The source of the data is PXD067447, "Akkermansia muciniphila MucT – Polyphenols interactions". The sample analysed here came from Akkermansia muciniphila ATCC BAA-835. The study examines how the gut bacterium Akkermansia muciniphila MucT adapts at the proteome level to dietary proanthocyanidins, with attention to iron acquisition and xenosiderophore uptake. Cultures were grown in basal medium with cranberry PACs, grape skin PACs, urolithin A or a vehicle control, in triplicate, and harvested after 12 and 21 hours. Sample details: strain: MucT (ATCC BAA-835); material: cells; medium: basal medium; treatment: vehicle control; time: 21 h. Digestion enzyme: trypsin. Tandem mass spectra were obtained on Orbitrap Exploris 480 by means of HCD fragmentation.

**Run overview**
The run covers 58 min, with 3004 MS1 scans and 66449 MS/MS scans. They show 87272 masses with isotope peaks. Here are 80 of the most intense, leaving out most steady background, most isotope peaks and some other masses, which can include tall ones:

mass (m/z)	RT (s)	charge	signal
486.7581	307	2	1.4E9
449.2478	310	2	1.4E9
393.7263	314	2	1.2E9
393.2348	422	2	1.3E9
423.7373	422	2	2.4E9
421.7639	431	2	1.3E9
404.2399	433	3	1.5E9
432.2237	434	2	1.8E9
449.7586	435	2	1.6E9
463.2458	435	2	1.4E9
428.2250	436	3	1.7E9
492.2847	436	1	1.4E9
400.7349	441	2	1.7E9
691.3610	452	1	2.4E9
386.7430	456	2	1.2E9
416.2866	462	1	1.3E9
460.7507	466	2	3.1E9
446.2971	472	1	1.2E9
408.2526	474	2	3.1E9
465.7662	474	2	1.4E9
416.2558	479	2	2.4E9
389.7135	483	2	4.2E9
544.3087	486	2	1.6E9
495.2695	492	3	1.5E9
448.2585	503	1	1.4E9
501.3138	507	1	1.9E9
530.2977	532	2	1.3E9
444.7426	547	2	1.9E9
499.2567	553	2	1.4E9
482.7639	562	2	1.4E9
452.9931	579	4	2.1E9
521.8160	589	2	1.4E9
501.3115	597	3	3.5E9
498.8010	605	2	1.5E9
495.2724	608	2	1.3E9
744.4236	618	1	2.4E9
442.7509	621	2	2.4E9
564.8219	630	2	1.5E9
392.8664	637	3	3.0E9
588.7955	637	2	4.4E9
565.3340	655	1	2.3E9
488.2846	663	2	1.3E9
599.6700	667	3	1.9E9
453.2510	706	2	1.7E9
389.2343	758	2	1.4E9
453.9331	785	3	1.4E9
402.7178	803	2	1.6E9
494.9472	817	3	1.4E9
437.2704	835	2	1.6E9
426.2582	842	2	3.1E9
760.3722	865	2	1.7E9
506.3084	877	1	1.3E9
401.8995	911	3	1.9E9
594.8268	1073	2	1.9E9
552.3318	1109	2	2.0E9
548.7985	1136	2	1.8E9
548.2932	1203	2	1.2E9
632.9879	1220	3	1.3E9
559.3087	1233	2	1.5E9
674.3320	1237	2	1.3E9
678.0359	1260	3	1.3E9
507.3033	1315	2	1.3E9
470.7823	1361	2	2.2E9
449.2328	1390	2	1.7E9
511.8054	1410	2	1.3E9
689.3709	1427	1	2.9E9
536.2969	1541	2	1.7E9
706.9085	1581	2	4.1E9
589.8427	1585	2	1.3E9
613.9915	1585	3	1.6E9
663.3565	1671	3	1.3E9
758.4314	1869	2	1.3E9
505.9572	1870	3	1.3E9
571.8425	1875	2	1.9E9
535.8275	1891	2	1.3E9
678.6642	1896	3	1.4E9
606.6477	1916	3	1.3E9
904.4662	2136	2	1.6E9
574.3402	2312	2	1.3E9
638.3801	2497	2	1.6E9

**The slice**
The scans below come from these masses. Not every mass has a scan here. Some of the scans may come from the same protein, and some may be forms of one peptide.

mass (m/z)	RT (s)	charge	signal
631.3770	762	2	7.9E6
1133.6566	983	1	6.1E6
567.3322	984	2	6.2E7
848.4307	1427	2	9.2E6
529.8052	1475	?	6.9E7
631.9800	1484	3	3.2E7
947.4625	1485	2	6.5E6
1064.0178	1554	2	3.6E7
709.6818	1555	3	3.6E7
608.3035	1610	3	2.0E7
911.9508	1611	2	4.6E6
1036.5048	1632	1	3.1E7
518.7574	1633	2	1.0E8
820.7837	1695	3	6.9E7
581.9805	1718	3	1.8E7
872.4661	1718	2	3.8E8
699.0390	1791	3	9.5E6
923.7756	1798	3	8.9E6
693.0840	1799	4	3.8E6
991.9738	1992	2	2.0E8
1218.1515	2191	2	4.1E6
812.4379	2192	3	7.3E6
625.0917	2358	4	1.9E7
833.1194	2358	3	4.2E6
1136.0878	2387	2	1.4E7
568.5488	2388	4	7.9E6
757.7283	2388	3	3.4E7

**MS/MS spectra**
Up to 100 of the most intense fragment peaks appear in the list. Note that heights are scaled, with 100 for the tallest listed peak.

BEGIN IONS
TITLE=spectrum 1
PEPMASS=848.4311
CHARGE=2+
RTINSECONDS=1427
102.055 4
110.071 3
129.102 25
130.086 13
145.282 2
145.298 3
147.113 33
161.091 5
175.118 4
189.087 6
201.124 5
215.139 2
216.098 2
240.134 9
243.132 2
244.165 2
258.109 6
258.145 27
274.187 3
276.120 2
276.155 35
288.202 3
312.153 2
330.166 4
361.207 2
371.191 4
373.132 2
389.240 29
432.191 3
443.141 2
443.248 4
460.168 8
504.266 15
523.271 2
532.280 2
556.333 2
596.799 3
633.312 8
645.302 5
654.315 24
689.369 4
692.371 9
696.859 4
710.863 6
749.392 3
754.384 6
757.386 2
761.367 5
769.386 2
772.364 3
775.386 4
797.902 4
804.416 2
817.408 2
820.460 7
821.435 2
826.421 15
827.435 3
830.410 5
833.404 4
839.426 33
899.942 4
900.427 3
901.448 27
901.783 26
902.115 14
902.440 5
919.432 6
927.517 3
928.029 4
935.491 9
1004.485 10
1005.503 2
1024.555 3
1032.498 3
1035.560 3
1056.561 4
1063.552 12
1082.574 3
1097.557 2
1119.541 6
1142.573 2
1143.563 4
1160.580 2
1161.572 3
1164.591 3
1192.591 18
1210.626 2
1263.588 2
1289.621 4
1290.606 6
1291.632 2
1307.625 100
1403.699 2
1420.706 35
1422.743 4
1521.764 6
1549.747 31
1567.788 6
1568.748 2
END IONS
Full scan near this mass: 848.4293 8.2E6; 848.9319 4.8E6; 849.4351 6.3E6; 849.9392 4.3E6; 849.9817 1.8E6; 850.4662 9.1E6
Peak identities:
y1 +K	147.113
y2 +E	276.155
y3 +I	389.240
y4 +D	504.266
y5 +E	633.312
y6 +Q	761.367
y9 +GVS	1004.485
y10 +R	1160.580
y13++ +SLF	754.384
y14++ +S	797.902
b2 +TS	189.087
b3 +S	276.120
b6 +LFR	692.371
b7 +G	749.392
b9 +VS	935.491
b10 +Q	1063.552
b10++	532.280
b11 +E	1192.591
b11++	596.799
b12 +D	1307.625
b12++	654.315
b13 +I	1420.706
b13++	710.863
b14 +E	1549.747
b14++	775.386
y1-H2O	129.102
y1-NH3	130.086
y2-H2O	258.145
y10-H2O	1142.573
y10-NH3	1143.563
b3-H2O	258.109
b4-H2O	371.191
b10-H2O++	523.271
b12-H2O	1289.621
b12-NH3	1290.606
b12-H2O++	645.302
b13-NH3	1403.699
a2	161.091
a10	1035.560
precursor-H2O++	839.426
int(SL)	201.124
int(IE-CO)	215.139
int(SQ)	216.098
int(IE)	243.132
int(QED)	373.132
int(SQED)	460.168
immonium E	102.055
Likeliest peptide: TSSLFRGVSQEDIEK
Probability: 99%
Source protein: ROK family protein (Amuc_0590, B2UPF0)

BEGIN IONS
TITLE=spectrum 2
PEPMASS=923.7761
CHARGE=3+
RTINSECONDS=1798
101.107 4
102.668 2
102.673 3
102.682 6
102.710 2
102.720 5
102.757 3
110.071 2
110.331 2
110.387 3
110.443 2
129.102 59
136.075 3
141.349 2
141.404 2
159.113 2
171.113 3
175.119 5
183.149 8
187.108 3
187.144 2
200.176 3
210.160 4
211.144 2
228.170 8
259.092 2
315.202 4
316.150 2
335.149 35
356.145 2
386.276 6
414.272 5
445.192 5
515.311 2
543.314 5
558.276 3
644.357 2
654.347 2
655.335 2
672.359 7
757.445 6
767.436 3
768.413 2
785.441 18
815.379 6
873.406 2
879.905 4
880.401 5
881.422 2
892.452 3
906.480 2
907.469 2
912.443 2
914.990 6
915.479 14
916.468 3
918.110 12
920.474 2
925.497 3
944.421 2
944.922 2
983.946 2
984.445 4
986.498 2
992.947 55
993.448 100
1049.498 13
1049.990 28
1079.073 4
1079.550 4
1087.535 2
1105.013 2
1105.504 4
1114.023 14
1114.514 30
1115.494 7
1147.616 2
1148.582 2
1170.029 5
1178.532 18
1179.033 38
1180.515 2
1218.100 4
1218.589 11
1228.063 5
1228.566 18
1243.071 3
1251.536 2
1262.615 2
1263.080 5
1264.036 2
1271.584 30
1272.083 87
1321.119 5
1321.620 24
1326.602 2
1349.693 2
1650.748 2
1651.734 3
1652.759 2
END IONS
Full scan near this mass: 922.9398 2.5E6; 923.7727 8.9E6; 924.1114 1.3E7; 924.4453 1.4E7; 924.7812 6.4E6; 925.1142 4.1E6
Peak identities:
y1 +R	175.119
y3 +GC	335.149
y15++	815.379
y16++ +E	879.905
y17++ +E	944.421
y18++ +P	992.947
y19++ +L	1049.498
y20++ +E	1114.023
y21++ +E	1178.532
y22++ +V	1228.063
y23++ +S	1271.584
y24++ +V	1321.119
b2 +KV	228.170
b3 +S	315.202
b4 +V	414.272
b5 +E	543.314
b6 +E	672.359
b7 +L	785.441
b22++	1218.100
y8-NH3	873.406
y10-NH3	1087.535
y18-H2O++	983.946
y18-NH3++	984.445
y20-H2O++	1105.013
y20-NH3++	1105.504
y21-NH3++	1170.029
y23-NH3++	1263.080
b2-H2O	210.160
b2-NH3	211.144
b6-H2O	654.347
b6-NH3	655.335
b7-H2O	767.436
b7-NH3	768.413
a1	101.107
a2	200.176
a4	386.276
a6	644.357
a7	757.445
precursor-NH3+++	918.110
int(SVE)	316.150
int(PEE)	356.145
int(SVEE)	445.192
immonium Y	136.075
y16++ iso1	880.401
y17++ iso1	944.922
y18++ iso1	993.448
y21++ iso1	1179.033
y23++ iso1	1272.083
Likeliest peptide: KVSVEELPEEYSGSMTLGRNLDGCR
Probability: 99%
Source protein: ROK family protein (Amuc_0590, B2UPF0)

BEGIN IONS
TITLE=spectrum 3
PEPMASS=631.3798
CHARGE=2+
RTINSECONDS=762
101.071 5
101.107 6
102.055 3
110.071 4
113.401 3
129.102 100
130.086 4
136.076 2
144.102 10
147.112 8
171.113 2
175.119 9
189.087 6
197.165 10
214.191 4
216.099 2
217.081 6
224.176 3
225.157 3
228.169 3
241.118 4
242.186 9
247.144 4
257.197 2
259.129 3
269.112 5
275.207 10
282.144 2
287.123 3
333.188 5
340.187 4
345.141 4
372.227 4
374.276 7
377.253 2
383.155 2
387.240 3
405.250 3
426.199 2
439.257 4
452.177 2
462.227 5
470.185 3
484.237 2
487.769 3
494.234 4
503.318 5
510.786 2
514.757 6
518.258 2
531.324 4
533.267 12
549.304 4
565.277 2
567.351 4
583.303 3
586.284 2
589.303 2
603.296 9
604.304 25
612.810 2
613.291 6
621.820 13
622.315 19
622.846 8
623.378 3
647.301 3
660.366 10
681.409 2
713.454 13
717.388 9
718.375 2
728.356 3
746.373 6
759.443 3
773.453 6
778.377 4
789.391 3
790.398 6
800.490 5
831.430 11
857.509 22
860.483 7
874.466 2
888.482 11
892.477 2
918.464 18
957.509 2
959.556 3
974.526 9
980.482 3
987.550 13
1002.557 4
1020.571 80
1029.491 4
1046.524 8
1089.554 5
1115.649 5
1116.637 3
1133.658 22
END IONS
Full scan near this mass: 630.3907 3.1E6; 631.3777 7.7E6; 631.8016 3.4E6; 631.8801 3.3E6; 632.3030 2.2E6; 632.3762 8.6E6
Peak identities:
y1 +K	147.112
y2 +K	275.207
y3 +V	374.276
y4 +E	503.318
y6 +PI	713.454
y7 +S	800.490
y8 +G	857.509
y9 +Y	1020.571
y9++	510.786
y10 +I	1133.658
b2 +KI	242.186
b3 +Y	405.250
b5 +GS	549.304
b7 +PI	759.443
b8 +E	888.482
b9 +V	987.550
b10 +K	1115.649
y1-H2O	129.102
y1-NH3	130.086
y2-H2O	257.197
y9-H2O	1002.557
y10-NH3	1116.637
b2-H2O	224.176
b2-NH3	225.157
b3-H2O	387.240
a1	101.107
a2	214.191
a3	377.253
a8	860.483
a9	959.556
int(PIE)	340.187
int(PIEV)	439.257
int(PIEVK)	567.351
immonium E	102.055
immonium Y	136.076
Likeliest peptide: KIYGSPIEVKK
Probability: 99%
Source protein: ROK family protein (Amuc_0590, B2UPF0)
Likely interfering peptide: SEQSNLAAETGR [z=2] - y1 175.119, b2 217.081, y3 333.188, b3 345.141, y5 533.267, y6 604.304, y7 717.388, y8 831.430, y9 918.464, y10 1046.524

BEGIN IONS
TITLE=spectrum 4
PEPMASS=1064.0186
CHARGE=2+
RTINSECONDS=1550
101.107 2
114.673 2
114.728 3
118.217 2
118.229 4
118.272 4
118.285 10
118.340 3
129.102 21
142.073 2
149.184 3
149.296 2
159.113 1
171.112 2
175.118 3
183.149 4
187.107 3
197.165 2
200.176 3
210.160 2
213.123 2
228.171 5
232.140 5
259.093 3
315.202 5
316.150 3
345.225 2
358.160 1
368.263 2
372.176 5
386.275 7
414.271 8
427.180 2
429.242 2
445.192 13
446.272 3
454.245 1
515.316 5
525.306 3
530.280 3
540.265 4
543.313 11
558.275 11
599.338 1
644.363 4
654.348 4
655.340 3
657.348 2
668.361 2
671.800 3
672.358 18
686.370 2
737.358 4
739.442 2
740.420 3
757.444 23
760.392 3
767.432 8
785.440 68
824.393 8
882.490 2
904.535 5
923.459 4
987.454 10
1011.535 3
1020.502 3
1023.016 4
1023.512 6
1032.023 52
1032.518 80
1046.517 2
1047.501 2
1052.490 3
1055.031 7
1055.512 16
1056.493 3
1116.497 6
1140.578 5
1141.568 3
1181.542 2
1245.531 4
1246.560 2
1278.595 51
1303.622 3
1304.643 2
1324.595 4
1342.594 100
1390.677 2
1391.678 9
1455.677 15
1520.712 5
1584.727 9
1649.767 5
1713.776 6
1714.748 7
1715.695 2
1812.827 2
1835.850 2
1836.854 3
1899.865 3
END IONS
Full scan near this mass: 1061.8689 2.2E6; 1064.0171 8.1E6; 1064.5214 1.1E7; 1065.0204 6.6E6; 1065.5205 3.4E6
Compared with scan 2, this peptide measures about 642.28 Da lighter. Shared peaks include scan 2's b2, b3, b4, b5, b6, b7 and y1. Moved by the same mass, divided by the ion's charge: that scan's y18++ to 671.800 (y12++ here).
Peak identities:
y1 +R	175.118
y2 +G	232.140
y3 +L	345.225
y4 +T	446.272
y7 +GSM[Oxidation]	737.358
y8 +S	824.393
y9 +Y	987.454
y10 +E	1116.497
y11 +E	1245.531
y12 +P	1342.594
y12++	671.800
y13 +L	1455.677
y14 +E	1584.727
y15 +E	1713.776
y16 +V	1812.827
y17 +S	1899.865
b2 +KV	228.171
b3 +S	315.202
b4 +V	414.271
b5 +E	543.313
b6 +E	672.358
b7 +L	785.440
b8 +P	882.490
b9 +E	1011.535
b10 +E	1140.578
b12 +YS	1390.677
y4-NH3	429.242
y8-CH4SO	760.392
y9-CH4SO	923.459
y11-CH4SO	1181.542
y12-CH4SO	1278.595
y13-CH4SO	1391.678
y14-CH4SO	1520.712
y15-CH4SO	1649.767
b2-H2O	210.160
b5-H2O	525.306
b6-H2O	654.348
b7-H2O	767.432
a1	101.107
a2	200.176
a4	386.275
a5	515.316
a6	644.363
a7	757.444
precursor-CH4SO++	1032.023
precursor-NH3++	1055.512
int(VS-CO)	159.113
int(LG)	171.112
int(VS)	187.107
int(EE)	259.093
int(SVE)	316.150
int(VEE)	358.160
int(EEL)	372.176
int(SVEE)	445.192
precursor-CH4SO++ iso1	1032.518
Likeliest peptide: KVSVEELPEEYSGSM[Oxidation]TLGR
Probability: 99%
Source protein: ROK family protein (Amuc_0590, B2UPF0)

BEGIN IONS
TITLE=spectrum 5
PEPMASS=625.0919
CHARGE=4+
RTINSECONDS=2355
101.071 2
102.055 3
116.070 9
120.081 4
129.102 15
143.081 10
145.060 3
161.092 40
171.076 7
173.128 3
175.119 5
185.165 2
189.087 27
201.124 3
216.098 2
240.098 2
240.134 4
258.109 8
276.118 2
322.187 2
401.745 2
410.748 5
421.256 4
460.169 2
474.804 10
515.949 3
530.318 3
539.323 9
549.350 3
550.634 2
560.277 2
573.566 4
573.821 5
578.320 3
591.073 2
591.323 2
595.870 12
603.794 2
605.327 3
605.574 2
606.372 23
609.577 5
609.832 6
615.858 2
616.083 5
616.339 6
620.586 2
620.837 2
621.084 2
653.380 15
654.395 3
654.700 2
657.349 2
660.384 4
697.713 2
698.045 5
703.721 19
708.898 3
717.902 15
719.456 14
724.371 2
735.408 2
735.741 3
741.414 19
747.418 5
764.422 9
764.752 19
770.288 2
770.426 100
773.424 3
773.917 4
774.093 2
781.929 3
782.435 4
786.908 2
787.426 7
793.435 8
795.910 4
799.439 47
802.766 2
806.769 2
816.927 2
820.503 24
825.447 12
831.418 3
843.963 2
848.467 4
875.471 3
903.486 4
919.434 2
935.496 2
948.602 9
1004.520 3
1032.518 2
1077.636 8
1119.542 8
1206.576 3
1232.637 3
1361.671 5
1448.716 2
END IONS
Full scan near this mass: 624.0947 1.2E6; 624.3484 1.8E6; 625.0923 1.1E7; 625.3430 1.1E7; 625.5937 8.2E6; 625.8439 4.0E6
Compared with scan 1, this peptide measures about 801.49 Da heavier. Recurring here: scan 1's b2, b3 and b9. Moved by the same mass: that scan's y1 to 948.602 (y8 here), y2 to 1077.636 (y9 here).
Peak identities:
y1 +R	175.119
y2 +F	322.187
y3 +V	421.256
y4 +K	549.350
y5 +G	606.372
y6 +L	719.456
y7 +T	820.503
y8 +K	948.602
y8++	474.804
y9 +E	1077.636
y9++	539.323
y10++ +I	595.870
y11++ +D	653.380
y12++ +E	717.902
y13++ +Q	781.929
y14++ +S	825.447
y14+++	550.634
y16++ +GV	903.486
y17+++ +R	654.700
y18+++ +F	703.721
y19+++ +L	741.414
y20+++ +S	770.426
y21+++ +S	799.439
b2 +TS	189.087
b3 +S	276.118
b8	848.467
b9 +S	935.496
y7-H2O++	401.745
y9-H2O++	530.318
y12-H2O++	708.898
y13-NH3++	773.424
y14-NH3++	816.927
b2-H2O	171.076
b3-H2O	258.109
a2	161.092
precursor-H2O++++	620.586
precursor-NH3++++	620.837
int(SL-CO)	173.128
int(SL)	201.124
int(SQ)	216.098
int(SQED)	460.169
immonium Q	101.071
immonium E	102.055
immonium F	120.081
precursor-NH3++++ iso1	621.084
y13++ iso1	782.435
Likeliest peptide: TSSLFRGVSQEDIEKTLGKVFR
Probability: 99%
Source protein: ROK family protein (Amuc_0590, B2UPF0)

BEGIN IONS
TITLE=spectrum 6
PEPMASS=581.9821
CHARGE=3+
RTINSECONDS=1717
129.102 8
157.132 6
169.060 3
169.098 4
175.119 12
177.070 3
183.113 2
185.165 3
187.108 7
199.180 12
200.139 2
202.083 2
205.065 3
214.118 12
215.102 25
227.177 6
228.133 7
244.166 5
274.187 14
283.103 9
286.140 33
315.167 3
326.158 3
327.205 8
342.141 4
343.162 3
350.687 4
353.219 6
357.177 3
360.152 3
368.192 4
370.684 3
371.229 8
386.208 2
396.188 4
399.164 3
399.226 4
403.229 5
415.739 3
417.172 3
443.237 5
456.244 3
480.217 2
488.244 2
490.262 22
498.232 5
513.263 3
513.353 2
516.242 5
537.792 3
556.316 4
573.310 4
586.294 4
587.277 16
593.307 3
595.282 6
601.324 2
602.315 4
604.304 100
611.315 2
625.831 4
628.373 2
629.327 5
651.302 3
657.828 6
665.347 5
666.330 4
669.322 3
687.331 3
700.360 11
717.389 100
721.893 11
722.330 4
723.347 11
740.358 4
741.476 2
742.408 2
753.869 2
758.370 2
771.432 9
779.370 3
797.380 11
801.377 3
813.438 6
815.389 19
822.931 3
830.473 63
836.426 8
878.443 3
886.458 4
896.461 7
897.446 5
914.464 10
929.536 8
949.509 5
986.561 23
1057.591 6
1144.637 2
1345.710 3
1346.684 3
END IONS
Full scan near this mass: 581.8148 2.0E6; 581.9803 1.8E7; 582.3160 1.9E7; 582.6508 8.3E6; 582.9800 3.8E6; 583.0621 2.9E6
Peak identities:
y1 +R	175.119
y2 +V	274.187
y3 +E	403.229
y4 +S	490.262
y5 +N	604.304
y6 +I	717.389
y7 +I	830.473
y7++	415.739
y8 +V	929.536
y9 +G	986.561
y10 +A	1057.591
y11 +S	1144.637
y14 +GGS	1345.710
y17++ +DAI	822.931
b2 +VD	215.102
b3 +A	286.140
b4 +I	399.226
b5 +G	456.244
b6 +G	513.263
b8 +SS	687.331
b9 +A	758.370
b10 +G	815.389
b11 +V	914.464
y5-H2O	586.294
y5-NH3	587.277
y6-NH3	700.360
y6-NH3++	350.687
y7-NH3	813.438
b8-H2O	669.322
b9-H2O	740.358
b10-H2O	797.380
a2	187.108
a4	371.229
a11	886.458
int(II-CO)	199.180
int(IN-CO)	200.139
int(NS)	202.083
int(II)	227.177
int(IN)	228.133
int(INS)	315.167
int(DAIG)	357.177
Likeliest peptide: VDAIGGSSAGVIINSEVR
Probability: 99%
Source protein: ROK family protein (Amuc_0590, B2UPF0)

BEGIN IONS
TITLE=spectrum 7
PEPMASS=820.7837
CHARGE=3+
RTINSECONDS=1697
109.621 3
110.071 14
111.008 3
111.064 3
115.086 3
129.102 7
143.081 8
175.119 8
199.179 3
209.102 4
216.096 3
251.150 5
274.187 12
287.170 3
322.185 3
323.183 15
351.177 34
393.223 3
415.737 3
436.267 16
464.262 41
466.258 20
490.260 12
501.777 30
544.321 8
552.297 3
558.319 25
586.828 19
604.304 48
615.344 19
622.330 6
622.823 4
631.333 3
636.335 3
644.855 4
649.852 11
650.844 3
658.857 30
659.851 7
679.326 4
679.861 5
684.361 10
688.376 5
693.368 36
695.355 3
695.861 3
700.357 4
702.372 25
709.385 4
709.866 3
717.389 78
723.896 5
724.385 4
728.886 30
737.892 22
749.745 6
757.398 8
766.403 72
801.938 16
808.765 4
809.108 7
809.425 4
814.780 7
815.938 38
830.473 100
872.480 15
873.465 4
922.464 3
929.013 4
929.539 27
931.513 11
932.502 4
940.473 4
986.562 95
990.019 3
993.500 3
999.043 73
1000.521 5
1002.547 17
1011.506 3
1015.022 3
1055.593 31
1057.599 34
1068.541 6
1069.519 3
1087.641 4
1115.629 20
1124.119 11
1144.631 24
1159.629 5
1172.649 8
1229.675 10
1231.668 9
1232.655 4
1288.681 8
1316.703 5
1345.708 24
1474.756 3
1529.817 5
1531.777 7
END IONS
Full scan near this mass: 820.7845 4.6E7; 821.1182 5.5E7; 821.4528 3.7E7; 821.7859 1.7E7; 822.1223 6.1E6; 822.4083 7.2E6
Compared with scan 6, the neutral mass is about 716.40 Da heavier. The peaks in common include scan 6's y6, y7, y7++, y8, y9, y10, y11 and y14. Shifted by that mass: that scan's b2 to 931.513 (b9 here), b3 to 1002.547 (b10 here), b4 to 1115.629 (b11 here), b5 to 1172.649 (b12 here), b6 to 1229.675 (b13 here).
Peak identities:
y1 +R	175.119
y2 +V	274.187
y4 +SE	490.260
y5 +N	604.304
y6 +I	717.389
y7 +I	830.473
y7++	415.737
y8 +V	929.539
y9 +G	986.562
y10 +A	1057.599
y11 +S	1144.631
y12 +S	1231.668
y13 +G	1288.681
y14 +G	1345.708
y16 +AI	1529.817
y20++	999.043
y21++ +L	1055.593
y22++ +H	1124.119
y22+++	749.745
y23++ +A	1159.629
b2 +AA	143.081
b4 +AH	351.177
b5 +L	464.262
b9	931.513
b9++	466.258
b10 +A	1002.547
b10++	501.777
b11 +I	1115.629
b11++	558.319
b12 +G	1172.649
b12++	586.828
b13 +G	1229.675
b13++	615.344
b14 +S	1316.703
b14++	658.857
b15++ +S	702.372
b16++ +A	737.892
b17++ +G	766.403
b18++ +V	815.938
b19++ +I	872.480
b20++ +I	929.013
y6-NH3	700.357
y13-NH3++	636.335
b14-H2O++	649.852
b15-H2O++	693.368
b16-H2O++	728.886
b17-H2O++	757.398
a2	115.086
a4	323.183
a5	436.267
a11	1087.641
precursor-H2O+++	814.780
int(AH)	209.102
int(SAG)	216.096
int(HL)	251.150
int(AHL)	322.185
int(AAHL)	393.223
immonium H	110.071
Likeliest peptide: AAAHLPRVDAIGGSSAGVIINSEVR
Probability: 99%
Source protein: ROK family protein (Amuc_0590, B2UPF0)

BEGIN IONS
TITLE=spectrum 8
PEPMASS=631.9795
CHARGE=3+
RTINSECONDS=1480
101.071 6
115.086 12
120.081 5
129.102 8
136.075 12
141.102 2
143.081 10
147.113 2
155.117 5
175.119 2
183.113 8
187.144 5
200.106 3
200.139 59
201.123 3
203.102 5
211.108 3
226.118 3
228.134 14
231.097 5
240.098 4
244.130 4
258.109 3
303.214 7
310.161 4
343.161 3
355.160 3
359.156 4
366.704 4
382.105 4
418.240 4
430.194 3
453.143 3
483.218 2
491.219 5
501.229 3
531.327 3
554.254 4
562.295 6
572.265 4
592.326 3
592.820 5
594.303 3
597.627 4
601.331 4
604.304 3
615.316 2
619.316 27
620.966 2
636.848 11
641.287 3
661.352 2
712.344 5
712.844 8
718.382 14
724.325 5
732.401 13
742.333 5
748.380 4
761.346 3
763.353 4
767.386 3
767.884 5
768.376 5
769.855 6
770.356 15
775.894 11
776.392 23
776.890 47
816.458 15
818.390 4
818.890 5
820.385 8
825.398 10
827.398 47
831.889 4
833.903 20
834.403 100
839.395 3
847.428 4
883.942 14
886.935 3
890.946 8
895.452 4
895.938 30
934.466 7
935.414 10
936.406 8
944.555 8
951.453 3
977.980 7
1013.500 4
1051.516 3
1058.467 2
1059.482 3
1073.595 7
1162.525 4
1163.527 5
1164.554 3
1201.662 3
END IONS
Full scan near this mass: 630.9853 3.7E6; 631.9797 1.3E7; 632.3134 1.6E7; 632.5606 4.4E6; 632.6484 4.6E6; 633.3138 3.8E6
Peak identities:
y1 +K	147.113
y2 +R	303.214
y3 +D	418.240
y5 +GS	562.295
y6 +G	619.316
y6++	310.161
y7 +L	732.401
y7++	366.704
y8 +D	847.428
y10 +GF	1051.516
y14++	776.392
y15++ +D	833.903
b2 +NL	228.134
b3 +D	343.161
b10	1162.525
y1-H2O	129.102
y14-H2O++	767.386
b2-NH3	211.108
b7-H2O	825.398
a2	200.139
immonium F	120.081
y14-H2O++ iso1	767.884
b10 iso1	1163.527
Likeliest peptide: NLDGC[Propionamide]RIGFDLGGSDRK
Probability: 70%
Source protein: ROK family protein (Amuc_0590, B2UPF0), if the peptide is right

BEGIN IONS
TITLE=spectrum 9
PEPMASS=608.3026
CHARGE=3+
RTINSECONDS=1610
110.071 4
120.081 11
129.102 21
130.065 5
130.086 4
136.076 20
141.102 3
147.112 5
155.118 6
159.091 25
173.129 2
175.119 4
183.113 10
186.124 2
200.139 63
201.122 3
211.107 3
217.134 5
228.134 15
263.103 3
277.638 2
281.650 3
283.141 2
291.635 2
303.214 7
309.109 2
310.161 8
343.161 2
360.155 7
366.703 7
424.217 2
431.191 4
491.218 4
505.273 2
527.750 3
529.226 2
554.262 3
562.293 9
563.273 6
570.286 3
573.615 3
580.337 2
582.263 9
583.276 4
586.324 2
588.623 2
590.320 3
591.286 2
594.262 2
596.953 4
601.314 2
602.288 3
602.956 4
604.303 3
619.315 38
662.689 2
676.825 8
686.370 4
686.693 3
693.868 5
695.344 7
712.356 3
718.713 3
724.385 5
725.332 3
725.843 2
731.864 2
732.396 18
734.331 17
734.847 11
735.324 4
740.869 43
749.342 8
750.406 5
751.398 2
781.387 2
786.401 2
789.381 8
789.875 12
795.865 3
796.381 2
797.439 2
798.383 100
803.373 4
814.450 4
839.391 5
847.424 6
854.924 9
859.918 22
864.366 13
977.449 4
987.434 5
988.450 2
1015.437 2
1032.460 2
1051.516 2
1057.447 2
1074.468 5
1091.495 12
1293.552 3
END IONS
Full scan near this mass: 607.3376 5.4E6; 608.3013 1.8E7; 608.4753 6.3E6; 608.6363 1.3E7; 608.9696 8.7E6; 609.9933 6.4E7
Peak identities:
y1 +K	147.112
y2 +R	303.214
y4 +SD	505.273
y5 +G	562.293
y5++	281.650
y6 +G	619.315
y6++	310.161
y7 +L	732.396
y7++	366.703
y8 +D	847.424
y8++	424.217
y10 +GF	1051.516
y13++ +CRI	712.356
y14++ +G	740.869
y15++ +D	798.383
y16++ +L	854.924
y16+++	570.286
b2 +NL	228.134
b3 +D	343.161
b10	1091.495
y1-H2O	129.102
y1-NH3	130.086
y14-H2O++	731.864
y15-H2O++	789.381
y15-NH3++	789.875
b2-NH3	211.107
b10-NH3	1074.468
a2	200.139
int(FD)	263.103
immonium F	120.081
Likeliest peptide: NLDGCRIGFDLGGSDRK
Probability: 99%
Source protein: ROK family protein (Amuc_0590, B2UPF0)

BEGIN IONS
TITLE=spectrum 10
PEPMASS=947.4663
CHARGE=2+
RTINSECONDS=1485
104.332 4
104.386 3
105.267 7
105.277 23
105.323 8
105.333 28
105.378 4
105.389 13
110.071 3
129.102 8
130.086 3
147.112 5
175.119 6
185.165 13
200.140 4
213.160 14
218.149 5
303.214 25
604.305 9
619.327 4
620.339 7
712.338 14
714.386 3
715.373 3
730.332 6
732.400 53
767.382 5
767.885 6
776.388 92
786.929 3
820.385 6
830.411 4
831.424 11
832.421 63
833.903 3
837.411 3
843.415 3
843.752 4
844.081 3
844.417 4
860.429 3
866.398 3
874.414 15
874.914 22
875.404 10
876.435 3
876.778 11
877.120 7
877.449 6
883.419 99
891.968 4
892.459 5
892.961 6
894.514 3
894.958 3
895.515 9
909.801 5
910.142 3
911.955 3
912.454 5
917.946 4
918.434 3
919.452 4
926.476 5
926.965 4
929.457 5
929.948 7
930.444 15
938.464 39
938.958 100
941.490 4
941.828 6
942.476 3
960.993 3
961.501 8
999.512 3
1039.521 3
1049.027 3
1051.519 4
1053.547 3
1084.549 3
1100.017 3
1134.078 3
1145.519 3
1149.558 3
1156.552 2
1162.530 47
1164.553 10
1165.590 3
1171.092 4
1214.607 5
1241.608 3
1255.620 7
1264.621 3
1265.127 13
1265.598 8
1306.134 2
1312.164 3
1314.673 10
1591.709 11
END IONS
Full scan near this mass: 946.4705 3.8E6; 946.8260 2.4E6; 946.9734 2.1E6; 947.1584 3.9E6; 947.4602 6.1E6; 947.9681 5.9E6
Relative to scan 9, this peptide measures about 71.03 Da heavier. Recurring here: that scan's y1, y2, y7 and y10. Moved by the same mass, divided by the ion's charge: scan 9's b10 to 1162.530, y14++ to 776.388, y15++ to 833.903.
Peak identities:
y1 +K	147.112
y2 +R	303.214
y7	732.400
y10 +GFD	1051.519
y14++	776.388
y15++ +D	833.903
b6	730.332
b7 +I	843.415
b10 +GFD	1162.530
b15	1591.709
b16++ +R	874.414
y1-H2O	129.102
y1-NH3	130.086
y7-H2O	714.386
y7-NH3	715.373
y14-H2O++	767.382
a2	200.140
precursor-H2O++	938.464
precursor-NH3++	938.958
y14-H2O++ iso1	767.885
b7 iso1	844.417
b16++ iso1	874.914
Likeliest peptide: NLDGC[Propionamide]RIGFDLGGSDRK
Probability: 70%
Source protein: ROK family protein (Amuc_0590, B2UPF0), if the peptide is right

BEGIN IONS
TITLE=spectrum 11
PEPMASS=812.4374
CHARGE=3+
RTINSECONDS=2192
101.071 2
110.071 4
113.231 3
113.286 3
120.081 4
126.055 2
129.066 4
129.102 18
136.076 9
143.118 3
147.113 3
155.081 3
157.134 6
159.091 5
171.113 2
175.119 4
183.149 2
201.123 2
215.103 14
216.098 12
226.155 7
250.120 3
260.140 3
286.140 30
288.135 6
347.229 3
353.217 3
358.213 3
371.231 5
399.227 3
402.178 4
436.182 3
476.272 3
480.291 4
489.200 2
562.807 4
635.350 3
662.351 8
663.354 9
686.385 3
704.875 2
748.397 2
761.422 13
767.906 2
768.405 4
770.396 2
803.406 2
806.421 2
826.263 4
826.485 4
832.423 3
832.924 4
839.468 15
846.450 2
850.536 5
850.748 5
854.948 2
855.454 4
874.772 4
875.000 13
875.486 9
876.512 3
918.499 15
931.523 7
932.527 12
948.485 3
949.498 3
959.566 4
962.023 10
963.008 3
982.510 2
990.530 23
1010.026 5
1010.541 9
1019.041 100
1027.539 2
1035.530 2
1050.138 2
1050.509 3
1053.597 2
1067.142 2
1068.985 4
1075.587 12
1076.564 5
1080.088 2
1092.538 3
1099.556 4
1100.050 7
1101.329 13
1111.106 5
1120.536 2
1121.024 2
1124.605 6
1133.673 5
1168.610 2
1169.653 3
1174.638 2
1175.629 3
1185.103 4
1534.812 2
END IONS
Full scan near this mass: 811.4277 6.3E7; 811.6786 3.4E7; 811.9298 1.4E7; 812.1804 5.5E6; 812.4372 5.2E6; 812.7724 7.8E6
Compared with scan 6, this peptide measures about 691.37 Da heavier. Shared peaks include that scan's b2, b3, b4 and y1. Moved by the same mass, divided by the ion's charge: scan 6's y7++ to 761.422 (y13++ here), y17++ to 1168.610 (y23++ here).
Peak identities:
y1 +R	175.119
y12++	704.875
y13++ +I	761.422
y15++ +GV	839.468
y16++ +A	875.000
y17++ +S	918.499
y18++ +S	962.023
y19++ +G	990.530
y20++ +G	1019.041
y21++ +I	1075.587
y22++ +A	1111.106
y23++ +D	1168.610
b2 +VD	215.103
b3 +A	286.140
b4 +I	399.227
b12	1027.539
y9-H2O	1076.564
y20-H2O++	1010.026
y20-NH3++	1010.541
b18-NH3++	854.948
b20-H2O++	948.485
a4	371.231
precursor-H2O+++	806.421
int(AG-CO)	101.071
int(AG)	129.066
int(IG-CO)	143.118
int(IG)	171.113
int(SL)	201.123
int(SAG)	216.098
immonium F	120.081
b18-NH3++ iso1	855.454
Likeliest peptide: VDAIGGSSAGVIINSEVRTSSLFR
Probability: 99%
Source protein: ROK family protein (Amuc_0590, B2UPF0)

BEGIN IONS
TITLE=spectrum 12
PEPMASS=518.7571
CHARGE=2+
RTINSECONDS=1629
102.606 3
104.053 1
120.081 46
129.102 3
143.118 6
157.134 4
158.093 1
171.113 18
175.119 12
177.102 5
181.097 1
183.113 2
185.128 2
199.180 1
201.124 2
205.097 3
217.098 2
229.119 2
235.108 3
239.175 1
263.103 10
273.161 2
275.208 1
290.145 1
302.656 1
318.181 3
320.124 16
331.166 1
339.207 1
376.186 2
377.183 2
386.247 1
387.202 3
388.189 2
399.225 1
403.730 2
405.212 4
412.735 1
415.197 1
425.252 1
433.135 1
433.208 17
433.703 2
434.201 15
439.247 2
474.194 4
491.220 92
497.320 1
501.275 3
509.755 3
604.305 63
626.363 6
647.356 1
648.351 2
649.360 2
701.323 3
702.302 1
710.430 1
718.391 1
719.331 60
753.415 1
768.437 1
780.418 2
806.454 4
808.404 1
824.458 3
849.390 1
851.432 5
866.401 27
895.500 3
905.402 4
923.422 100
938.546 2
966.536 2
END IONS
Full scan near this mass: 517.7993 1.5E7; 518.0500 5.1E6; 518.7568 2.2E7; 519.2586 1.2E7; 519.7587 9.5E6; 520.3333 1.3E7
Peak identities:
y1 +R	175.119
y2 +D	290.145
y4 +GS	434.201
y5 +G	491.220
y6 +L	604.305
y6++	302.656
y7 +D	719.331
y8 +F	866.401
y8++	433.703
y9 +G	923.422
b2 +IG	171.113
b3 +F	318.181
b4 +D	433.208
y1-NH3	158.093
y5-NH3	474.194
y7-H2O	701.323
y7-NH3	702.302
y9-H2O	905.402
b4-H2O	415.197
a2	143.118
a4	405.212
precursor-H2O++	509.755
int(GF-CO)	177.102
int(DL-CO)	201.124
int(GF)	205.097
int(DL)	229.119
int(FD-CO)	235.108
int(FD)	263.103
int(GFD)	320.124
int(FDL)	376.186
immonium F	120.081
Likeliest peptide: IGFDLGGSDR
Probability: 99%
Source protein: ROK family protein (Amuc_0590, B2UPF0)

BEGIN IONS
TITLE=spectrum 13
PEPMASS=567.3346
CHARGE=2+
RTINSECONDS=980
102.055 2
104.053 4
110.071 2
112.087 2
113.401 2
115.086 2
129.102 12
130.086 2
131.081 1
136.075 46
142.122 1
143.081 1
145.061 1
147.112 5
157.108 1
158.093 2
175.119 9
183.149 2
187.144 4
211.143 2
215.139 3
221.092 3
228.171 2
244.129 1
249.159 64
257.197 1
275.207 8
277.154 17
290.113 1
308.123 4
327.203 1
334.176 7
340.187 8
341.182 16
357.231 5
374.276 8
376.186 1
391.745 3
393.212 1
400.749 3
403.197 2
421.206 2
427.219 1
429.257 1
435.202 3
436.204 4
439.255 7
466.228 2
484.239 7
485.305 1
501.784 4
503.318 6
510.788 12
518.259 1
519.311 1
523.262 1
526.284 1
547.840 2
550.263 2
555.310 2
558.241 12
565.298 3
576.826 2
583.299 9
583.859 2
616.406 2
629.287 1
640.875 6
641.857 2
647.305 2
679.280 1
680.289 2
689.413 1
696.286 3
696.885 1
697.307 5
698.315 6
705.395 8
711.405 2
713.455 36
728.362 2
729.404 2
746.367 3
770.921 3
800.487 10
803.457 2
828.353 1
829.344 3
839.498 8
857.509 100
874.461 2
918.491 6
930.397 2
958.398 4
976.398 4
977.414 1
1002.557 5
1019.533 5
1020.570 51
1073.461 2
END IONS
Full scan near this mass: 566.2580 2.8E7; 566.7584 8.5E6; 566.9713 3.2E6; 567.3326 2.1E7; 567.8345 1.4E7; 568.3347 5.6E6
Relative to scan 3, this peptide measures about 128.09 Da lighter. Shared peaks include scan 3's y2, y3, y4, y6, y7, y8, y9 and y9++. Shifted by that mass: scan 3's b3 to 277.154 (b2 here), b5 to 421.206 (b4 here).
Peak identities:
y1 +K	147.112
y2 +K	275.207
y3 +V	374.276
y4 +E	503.318
y5 +I	616.406
y6 +P	713.455
y6++	357.231
y7 +S	800.487
y7++	400.749
y8 +G	857.509
y8++	429.257
y9 +Y	1020.570
y9++	510.788
b2 +IY	277.154
b3 +G	334.176
b4 +S	421.206
b5 +P	518.259
y1-H2O	129.102
y1-NH3	130.086
y2-H2O	257.197
y4-H2O	485.305
y7-H2O++	391.745
y8-H2O	839.498
y9-H2O	1002.557
y9-H2O++	501.784
b4-H2O	403.197
a2	249.159
a4	393.212
int(GS)	145.061
int(PI-CO)	183.149
int(PI)	211.143
int(YG)	221.092
int(VK)	228.171
int(YGS-H2O)	290.113
int(YGS)	308.123
int(PIE)	340.187
int(SPIE)	427.219
int(PIEV)	439.255
immonium E	102.055
immonium Y	136.075
Likeliest peptide: IYGSPIEVKK
Probability: 99%
Source protein: ROK family protein (Amuc_0590, B2UPF0)

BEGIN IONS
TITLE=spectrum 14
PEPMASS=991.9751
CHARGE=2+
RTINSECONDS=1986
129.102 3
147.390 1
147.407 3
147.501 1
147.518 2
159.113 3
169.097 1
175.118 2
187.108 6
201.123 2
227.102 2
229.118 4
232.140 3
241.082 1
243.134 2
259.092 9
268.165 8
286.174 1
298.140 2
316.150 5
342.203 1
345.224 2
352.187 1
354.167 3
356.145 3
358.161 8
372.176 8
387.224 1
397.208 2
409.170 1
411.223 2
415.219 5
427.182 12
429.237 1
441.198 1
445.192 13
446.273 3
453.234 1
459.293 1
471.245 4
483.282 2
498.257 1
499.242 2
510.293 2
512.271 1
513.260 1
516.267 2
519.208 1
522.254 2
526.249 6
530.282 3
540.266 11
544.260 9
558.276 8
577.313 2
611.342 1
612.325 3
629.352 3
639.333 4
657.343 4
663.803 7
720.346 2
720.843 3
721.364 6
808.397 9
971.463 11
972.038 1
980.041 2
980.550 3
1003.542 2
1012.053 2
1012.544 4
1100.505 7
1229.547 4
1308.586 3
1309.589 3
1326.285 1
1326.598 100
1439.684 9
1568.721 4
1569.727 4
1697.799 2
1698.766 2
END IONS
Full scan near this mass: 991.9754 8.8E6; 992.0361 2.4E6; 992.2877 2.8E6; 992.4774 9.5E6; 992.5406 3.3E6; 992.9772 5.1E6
Compared with scan 4, the neutral mass is about 144.09 Da lighter. Shared peaks include that scan's y1, y2, y3 and y4.
Peak identities:
y1 +R	175.118
y2 +G	232.140
y3 +L	345.224
y4 +T	446.273
y5 +M	577.313
y7 +GS	721.364
y8 +S	808.397
y9 +Y	971.463
y10 +E	1100.505
y11 +E	1229.547
y12 +P	1326.598
y12++	663.803
y13 +L	1439.684
y13++	720.346
y14 +E	1568.721
b2 +VS	187.108
b3 +V	286.174
b4 +E	415.219
b5 +E	544.260
b6 +L	657.343
y12-H2O	1308.586
b2-H2O	169.097
b3-H2O	268.165
b4-H2O	397.208
b5-H2O	526.249
b6-H2O	639.333
a2	159.113
a4	387.224
a5	516.267
a6	629.352
int(VE-CO)	201.123
int(PE)	227.102
int(VE)	229.118
int(EE-H2O)	241.082
int(EL)	243.134
int(EE)	259.092
int(SVE-H2O)	298.140
int(SVE)	316.150
int(EEL-H2O)	354.167
int(PEE)	356.145
int(VEE)	358.161
int(EEL)	372.176
int(SVEE)	445.192
int(VEEL)	471.245
int(PEEY)	519.208
y13++ iso1	720.843
y12-H2O iso1	1309.589
y14 iso1	1569.727
Likeliest peptide: VSVEELPEEYSGSMTLGR
Probability: 99%
Source protein: ROK family protein (Amuc_0590, B2UPF0)

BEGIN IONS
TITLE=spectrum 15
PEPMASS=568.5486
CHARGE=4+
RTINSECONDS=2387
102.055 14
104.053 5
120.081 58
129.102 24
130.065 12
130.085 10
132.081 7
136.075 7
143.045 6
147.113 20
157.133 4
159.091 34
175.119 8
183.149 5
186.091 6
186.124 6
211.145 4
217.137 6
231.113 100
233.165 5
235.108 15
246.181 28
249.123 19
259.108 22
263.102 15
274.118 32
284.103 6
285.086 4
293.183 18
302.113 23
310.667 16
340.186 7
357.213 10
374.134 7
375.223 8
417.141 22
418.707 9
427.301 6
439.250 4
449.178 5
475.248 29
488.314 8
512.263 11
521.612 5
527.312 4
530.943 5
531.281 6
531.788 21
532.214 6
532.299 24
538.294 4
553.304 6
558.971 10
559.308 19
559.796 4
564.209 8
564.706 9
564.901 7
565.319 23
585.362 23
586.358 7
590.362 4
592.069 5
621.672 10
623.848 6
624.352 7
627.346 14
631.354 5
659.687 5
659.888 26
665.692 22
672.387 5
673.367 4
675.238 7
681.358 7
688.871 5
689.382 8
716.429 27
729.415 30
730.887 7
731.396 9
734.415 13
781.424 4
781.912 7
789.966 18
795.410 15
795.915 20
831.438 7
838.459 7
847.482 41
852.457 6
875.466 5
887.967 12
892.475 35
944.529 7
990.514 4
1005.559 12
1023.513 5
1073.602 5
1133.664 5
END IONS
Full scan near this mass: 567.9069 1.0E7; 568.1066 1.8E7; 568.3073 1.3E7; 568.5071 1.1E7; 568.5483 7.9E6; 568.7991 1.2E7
Peak identities:
y1 +K	147.113
y2 +V	246.181
y3 +E	375.223
y4 +I	488.314
y5 +P	585.362
y5++	293.183
y6 +S	672.387
y7 +G	729.415
y8 +Y	892.475
y9 +I	1005.559
y10 +K	1133.664
y12++ +GK	659.888
y13++ +I	716.429
y14++ +F	789.966
y15++ +D	847.482
y15+++	565.319
y16+++ +W	627.346
y17+++ +D	665.692
y1-H2O	129.102
y1-NH3	130.085
y3-H2O	357.213
b2-H2O	259.108
b3-H2O	374.134
b5-H2O	675.238
a1	102.055
a2	249.123
int(PI-CO)	183.149
int(GK)	186.124
int(PI)	211.145
int(FD-CO)	235.108
int(FD)	263.102
int(DW-CO)	274.118
int(DW)	302.113
int(PIE)	340.186
int(DWD)	417.141
int(IGKK)	427.301
int(FDW)	449.178
int(FDWD)	564.209
immonium F	120.081
immonium Y	136.075
immonium W	159.091
Likeliest peptide: EFDWDFIGKKIYGSPIEVK
Probability: 99%
Source protein: ROK family protein (Amuc_0590, B2UPF0)

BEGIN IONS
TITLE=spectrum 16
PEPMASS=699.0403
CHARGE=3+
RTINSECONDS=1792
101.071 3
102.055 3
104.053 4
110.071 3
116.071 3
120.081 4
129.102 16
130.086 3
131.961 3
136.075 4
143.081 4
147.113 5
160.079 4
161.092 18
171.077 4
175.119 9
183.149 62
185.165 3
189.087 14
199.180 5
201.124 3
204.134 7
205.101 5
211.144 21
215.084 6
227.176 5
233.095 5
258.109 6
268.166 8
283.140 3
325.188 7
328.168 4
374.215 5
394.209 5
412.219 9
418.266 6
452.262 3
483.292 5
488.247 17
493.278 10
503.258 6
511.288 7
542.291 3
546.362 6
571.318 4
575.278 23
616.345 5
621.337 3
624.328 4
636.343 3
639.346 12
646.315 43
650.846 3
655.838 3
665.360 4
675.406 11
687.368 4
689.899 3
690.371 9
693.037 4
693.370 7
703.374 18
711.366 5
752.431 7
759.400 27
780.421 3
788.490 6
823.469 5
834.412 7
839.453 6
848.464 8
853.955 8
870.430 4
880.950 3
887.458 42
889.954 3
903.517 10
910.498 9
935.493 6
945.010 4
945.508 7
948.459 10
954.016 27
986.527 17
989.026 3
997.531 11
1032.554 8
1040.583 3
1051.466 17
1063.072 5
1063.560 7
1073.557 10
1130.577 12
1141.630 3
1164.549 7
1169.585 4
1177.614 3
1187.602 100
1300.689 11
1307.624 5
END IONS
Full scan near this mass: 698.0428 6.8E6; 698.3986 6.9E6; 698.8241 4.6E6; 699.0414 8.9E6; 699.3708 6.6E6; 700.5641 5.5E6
Against scan 1, the neutral mass is about 399.25 Da heavier. Recurring here: scan 1's b2, b9, b10, b12 and y1. Moved by the same mass, divided by the ion's charge: scan 1's y2 to 675.406 (y6 here), y3 to 788.490 (y7 here), y4 to 903.517 (y8 here), y5 to 1032.554 (y9 here), y13++ to 954.016 (y17++ here).
Peak identities:
y1 +K	147.113
y2 +G	204.134
y4 +TL	418.266
y5 +K	546.362
y6 +E	675.406
y7 +I	788.490
y8 +D	903.517
y8++	452.262
y9 +E	1032.554
y11++ +SQ	624.328
y14++ +RGV	780.421
y15++ +F	853.955
y16++ +L	910.498
y17++ +S	954.016
y17+++	636.343
y18++ +S	997.531
y18+++	665.360
b2 +TS	189.087
b8	848.464
b9 +S	935.493
b10 +Q	1063.560
b12 +ED	1307.624
b16++	889.954
y1-H2O	129.102
y1-NH3	130.086
y4-NH3++	201.124
y17-H2O++	945.010
y17-NH3++	945.508
y18-NH3++	989.026
b2-H2O	171.077
b3-H2O	258.109
b16-H2O++	880.950
a2	161.092
precursor-H2O+++	693.037
precursor-NH3+++	693.370
immonium Q	101.071
immonium E	102.055
immonium F	120.081
Likeliest peptide: TSSLFRGVSQEDIEKTLGK
Probability: 99%
Source protein: ROK family protein (Amuc_0590, B2UPF0)

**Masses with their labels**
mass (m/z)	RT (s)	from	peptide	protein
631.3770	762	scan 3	KIYGSPIEVKK	ROK family protein (B2UPF0)
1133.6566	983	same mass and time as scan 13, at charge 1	IYGSPIEVKK	ROK family protein (B2UPF0)
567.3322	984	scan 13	IYGSPIEVKK	ROK family protein (B2UPF0)
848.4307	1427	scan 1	TSSLFRGVSQEDIEK	ROK family protein (B2UPF0)
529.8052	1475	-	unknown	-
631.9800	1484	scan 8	NLDGC[Propionamide]RIGFDLGGSDRK (uncertain)	ROK family protein (B2UPF0), if the peptide is right
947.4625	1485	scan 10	NLDGC[Propionamide]RIGFDLGGSDRK (uncertain)	ROK family protein (B2UPF0), if the peptide is right
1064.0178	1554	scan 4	KVSVEELPEEYSGSM[Oxidation]TLGR	ROK family protein (B2UPF0)
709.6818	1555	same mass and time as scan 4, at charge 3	KVSVEELPEEYSGSM[Oxidation]TLGR	ROK family protein (B2UPF0)
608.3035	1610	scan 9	NLDGCRIGFDLGGSDRK	ROK family protein (B2UPF0)
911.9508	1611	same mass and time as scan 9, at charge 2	NLDGCRIGFDLGGSDRK	ROK family protein (B2UPF0)
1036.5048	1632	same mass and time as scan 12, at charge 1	IGFDLGGSDR	ROK family protein (B2UPF0)
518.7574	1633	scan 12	IGFDLGGSDR	ROK family protein (B2UPF0)
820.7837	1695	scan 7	AAAHLPRVDAIGGSSAGVIINSEVR	ROK family protein (B2UPF0)
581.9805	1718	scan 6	VDAIGGSSAGVIINSEVR	ROK family protein (B2UPF0)
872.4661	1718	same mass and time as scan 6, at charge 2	VDAIGGSSAGVIINSEVR	ROK family protein (B2UPF0)
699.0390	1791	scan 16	TSSLFRGVSQEDIEKTLGK	ROK family protein (B2UPF0)
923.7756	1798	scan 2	KVSVEELPEEYSGSMTLGRNLDGCR	ROK family protein (B2UPF0)
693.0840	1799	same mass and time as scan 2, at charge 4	KVSVEELPEEYSGSMTLGRNLDGCR	ROK family protein (B2UPF0)
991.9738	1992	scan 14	VSVEELPEEYSGSMTLGR	ROK family protein (B2UPF0)
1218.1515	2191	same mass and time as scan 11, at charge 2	VDAIGGSSAGVIINSEVRTSSLFR	ROK family protein (B2UPF0)
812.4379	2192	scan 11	VDAIGGSSAGVIINSEVRTSSLFR	ROK family protein (B2UPF0)
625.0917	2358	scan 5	TSSLFRGVSQEDIEKTLGKVFR	ROK family protein (B2UPF0)
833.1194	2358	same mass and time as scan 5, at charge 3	TSSLFRGVSQEDIEKTLGKVFR	ROK family protein (B2UPF0)
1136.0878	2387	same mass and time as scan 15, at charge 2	EFDWDFIGKKIYGSPIEVK	ROK family protein (B2UPF0)
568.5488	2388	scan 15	EFDWDFIGKKIYGSPIEVK	ROK family protein (B2UPF0)
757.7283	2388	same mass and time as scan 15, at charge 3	EFDWDFIGKKIYGSPIEVK	ROK family protein (B2UPF0)

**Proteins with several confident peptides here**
- Scans 1, 2, 3, 4, 5, 6, 7, 9, 11, 12, 13, 14, 15 and 16: 14 peptides of ROK family protein (Amuc_0590, B2UPF0). These scans cover residues 110-164 and 203-249 of its 460 residues. Scans 8 and 10 may belong here too.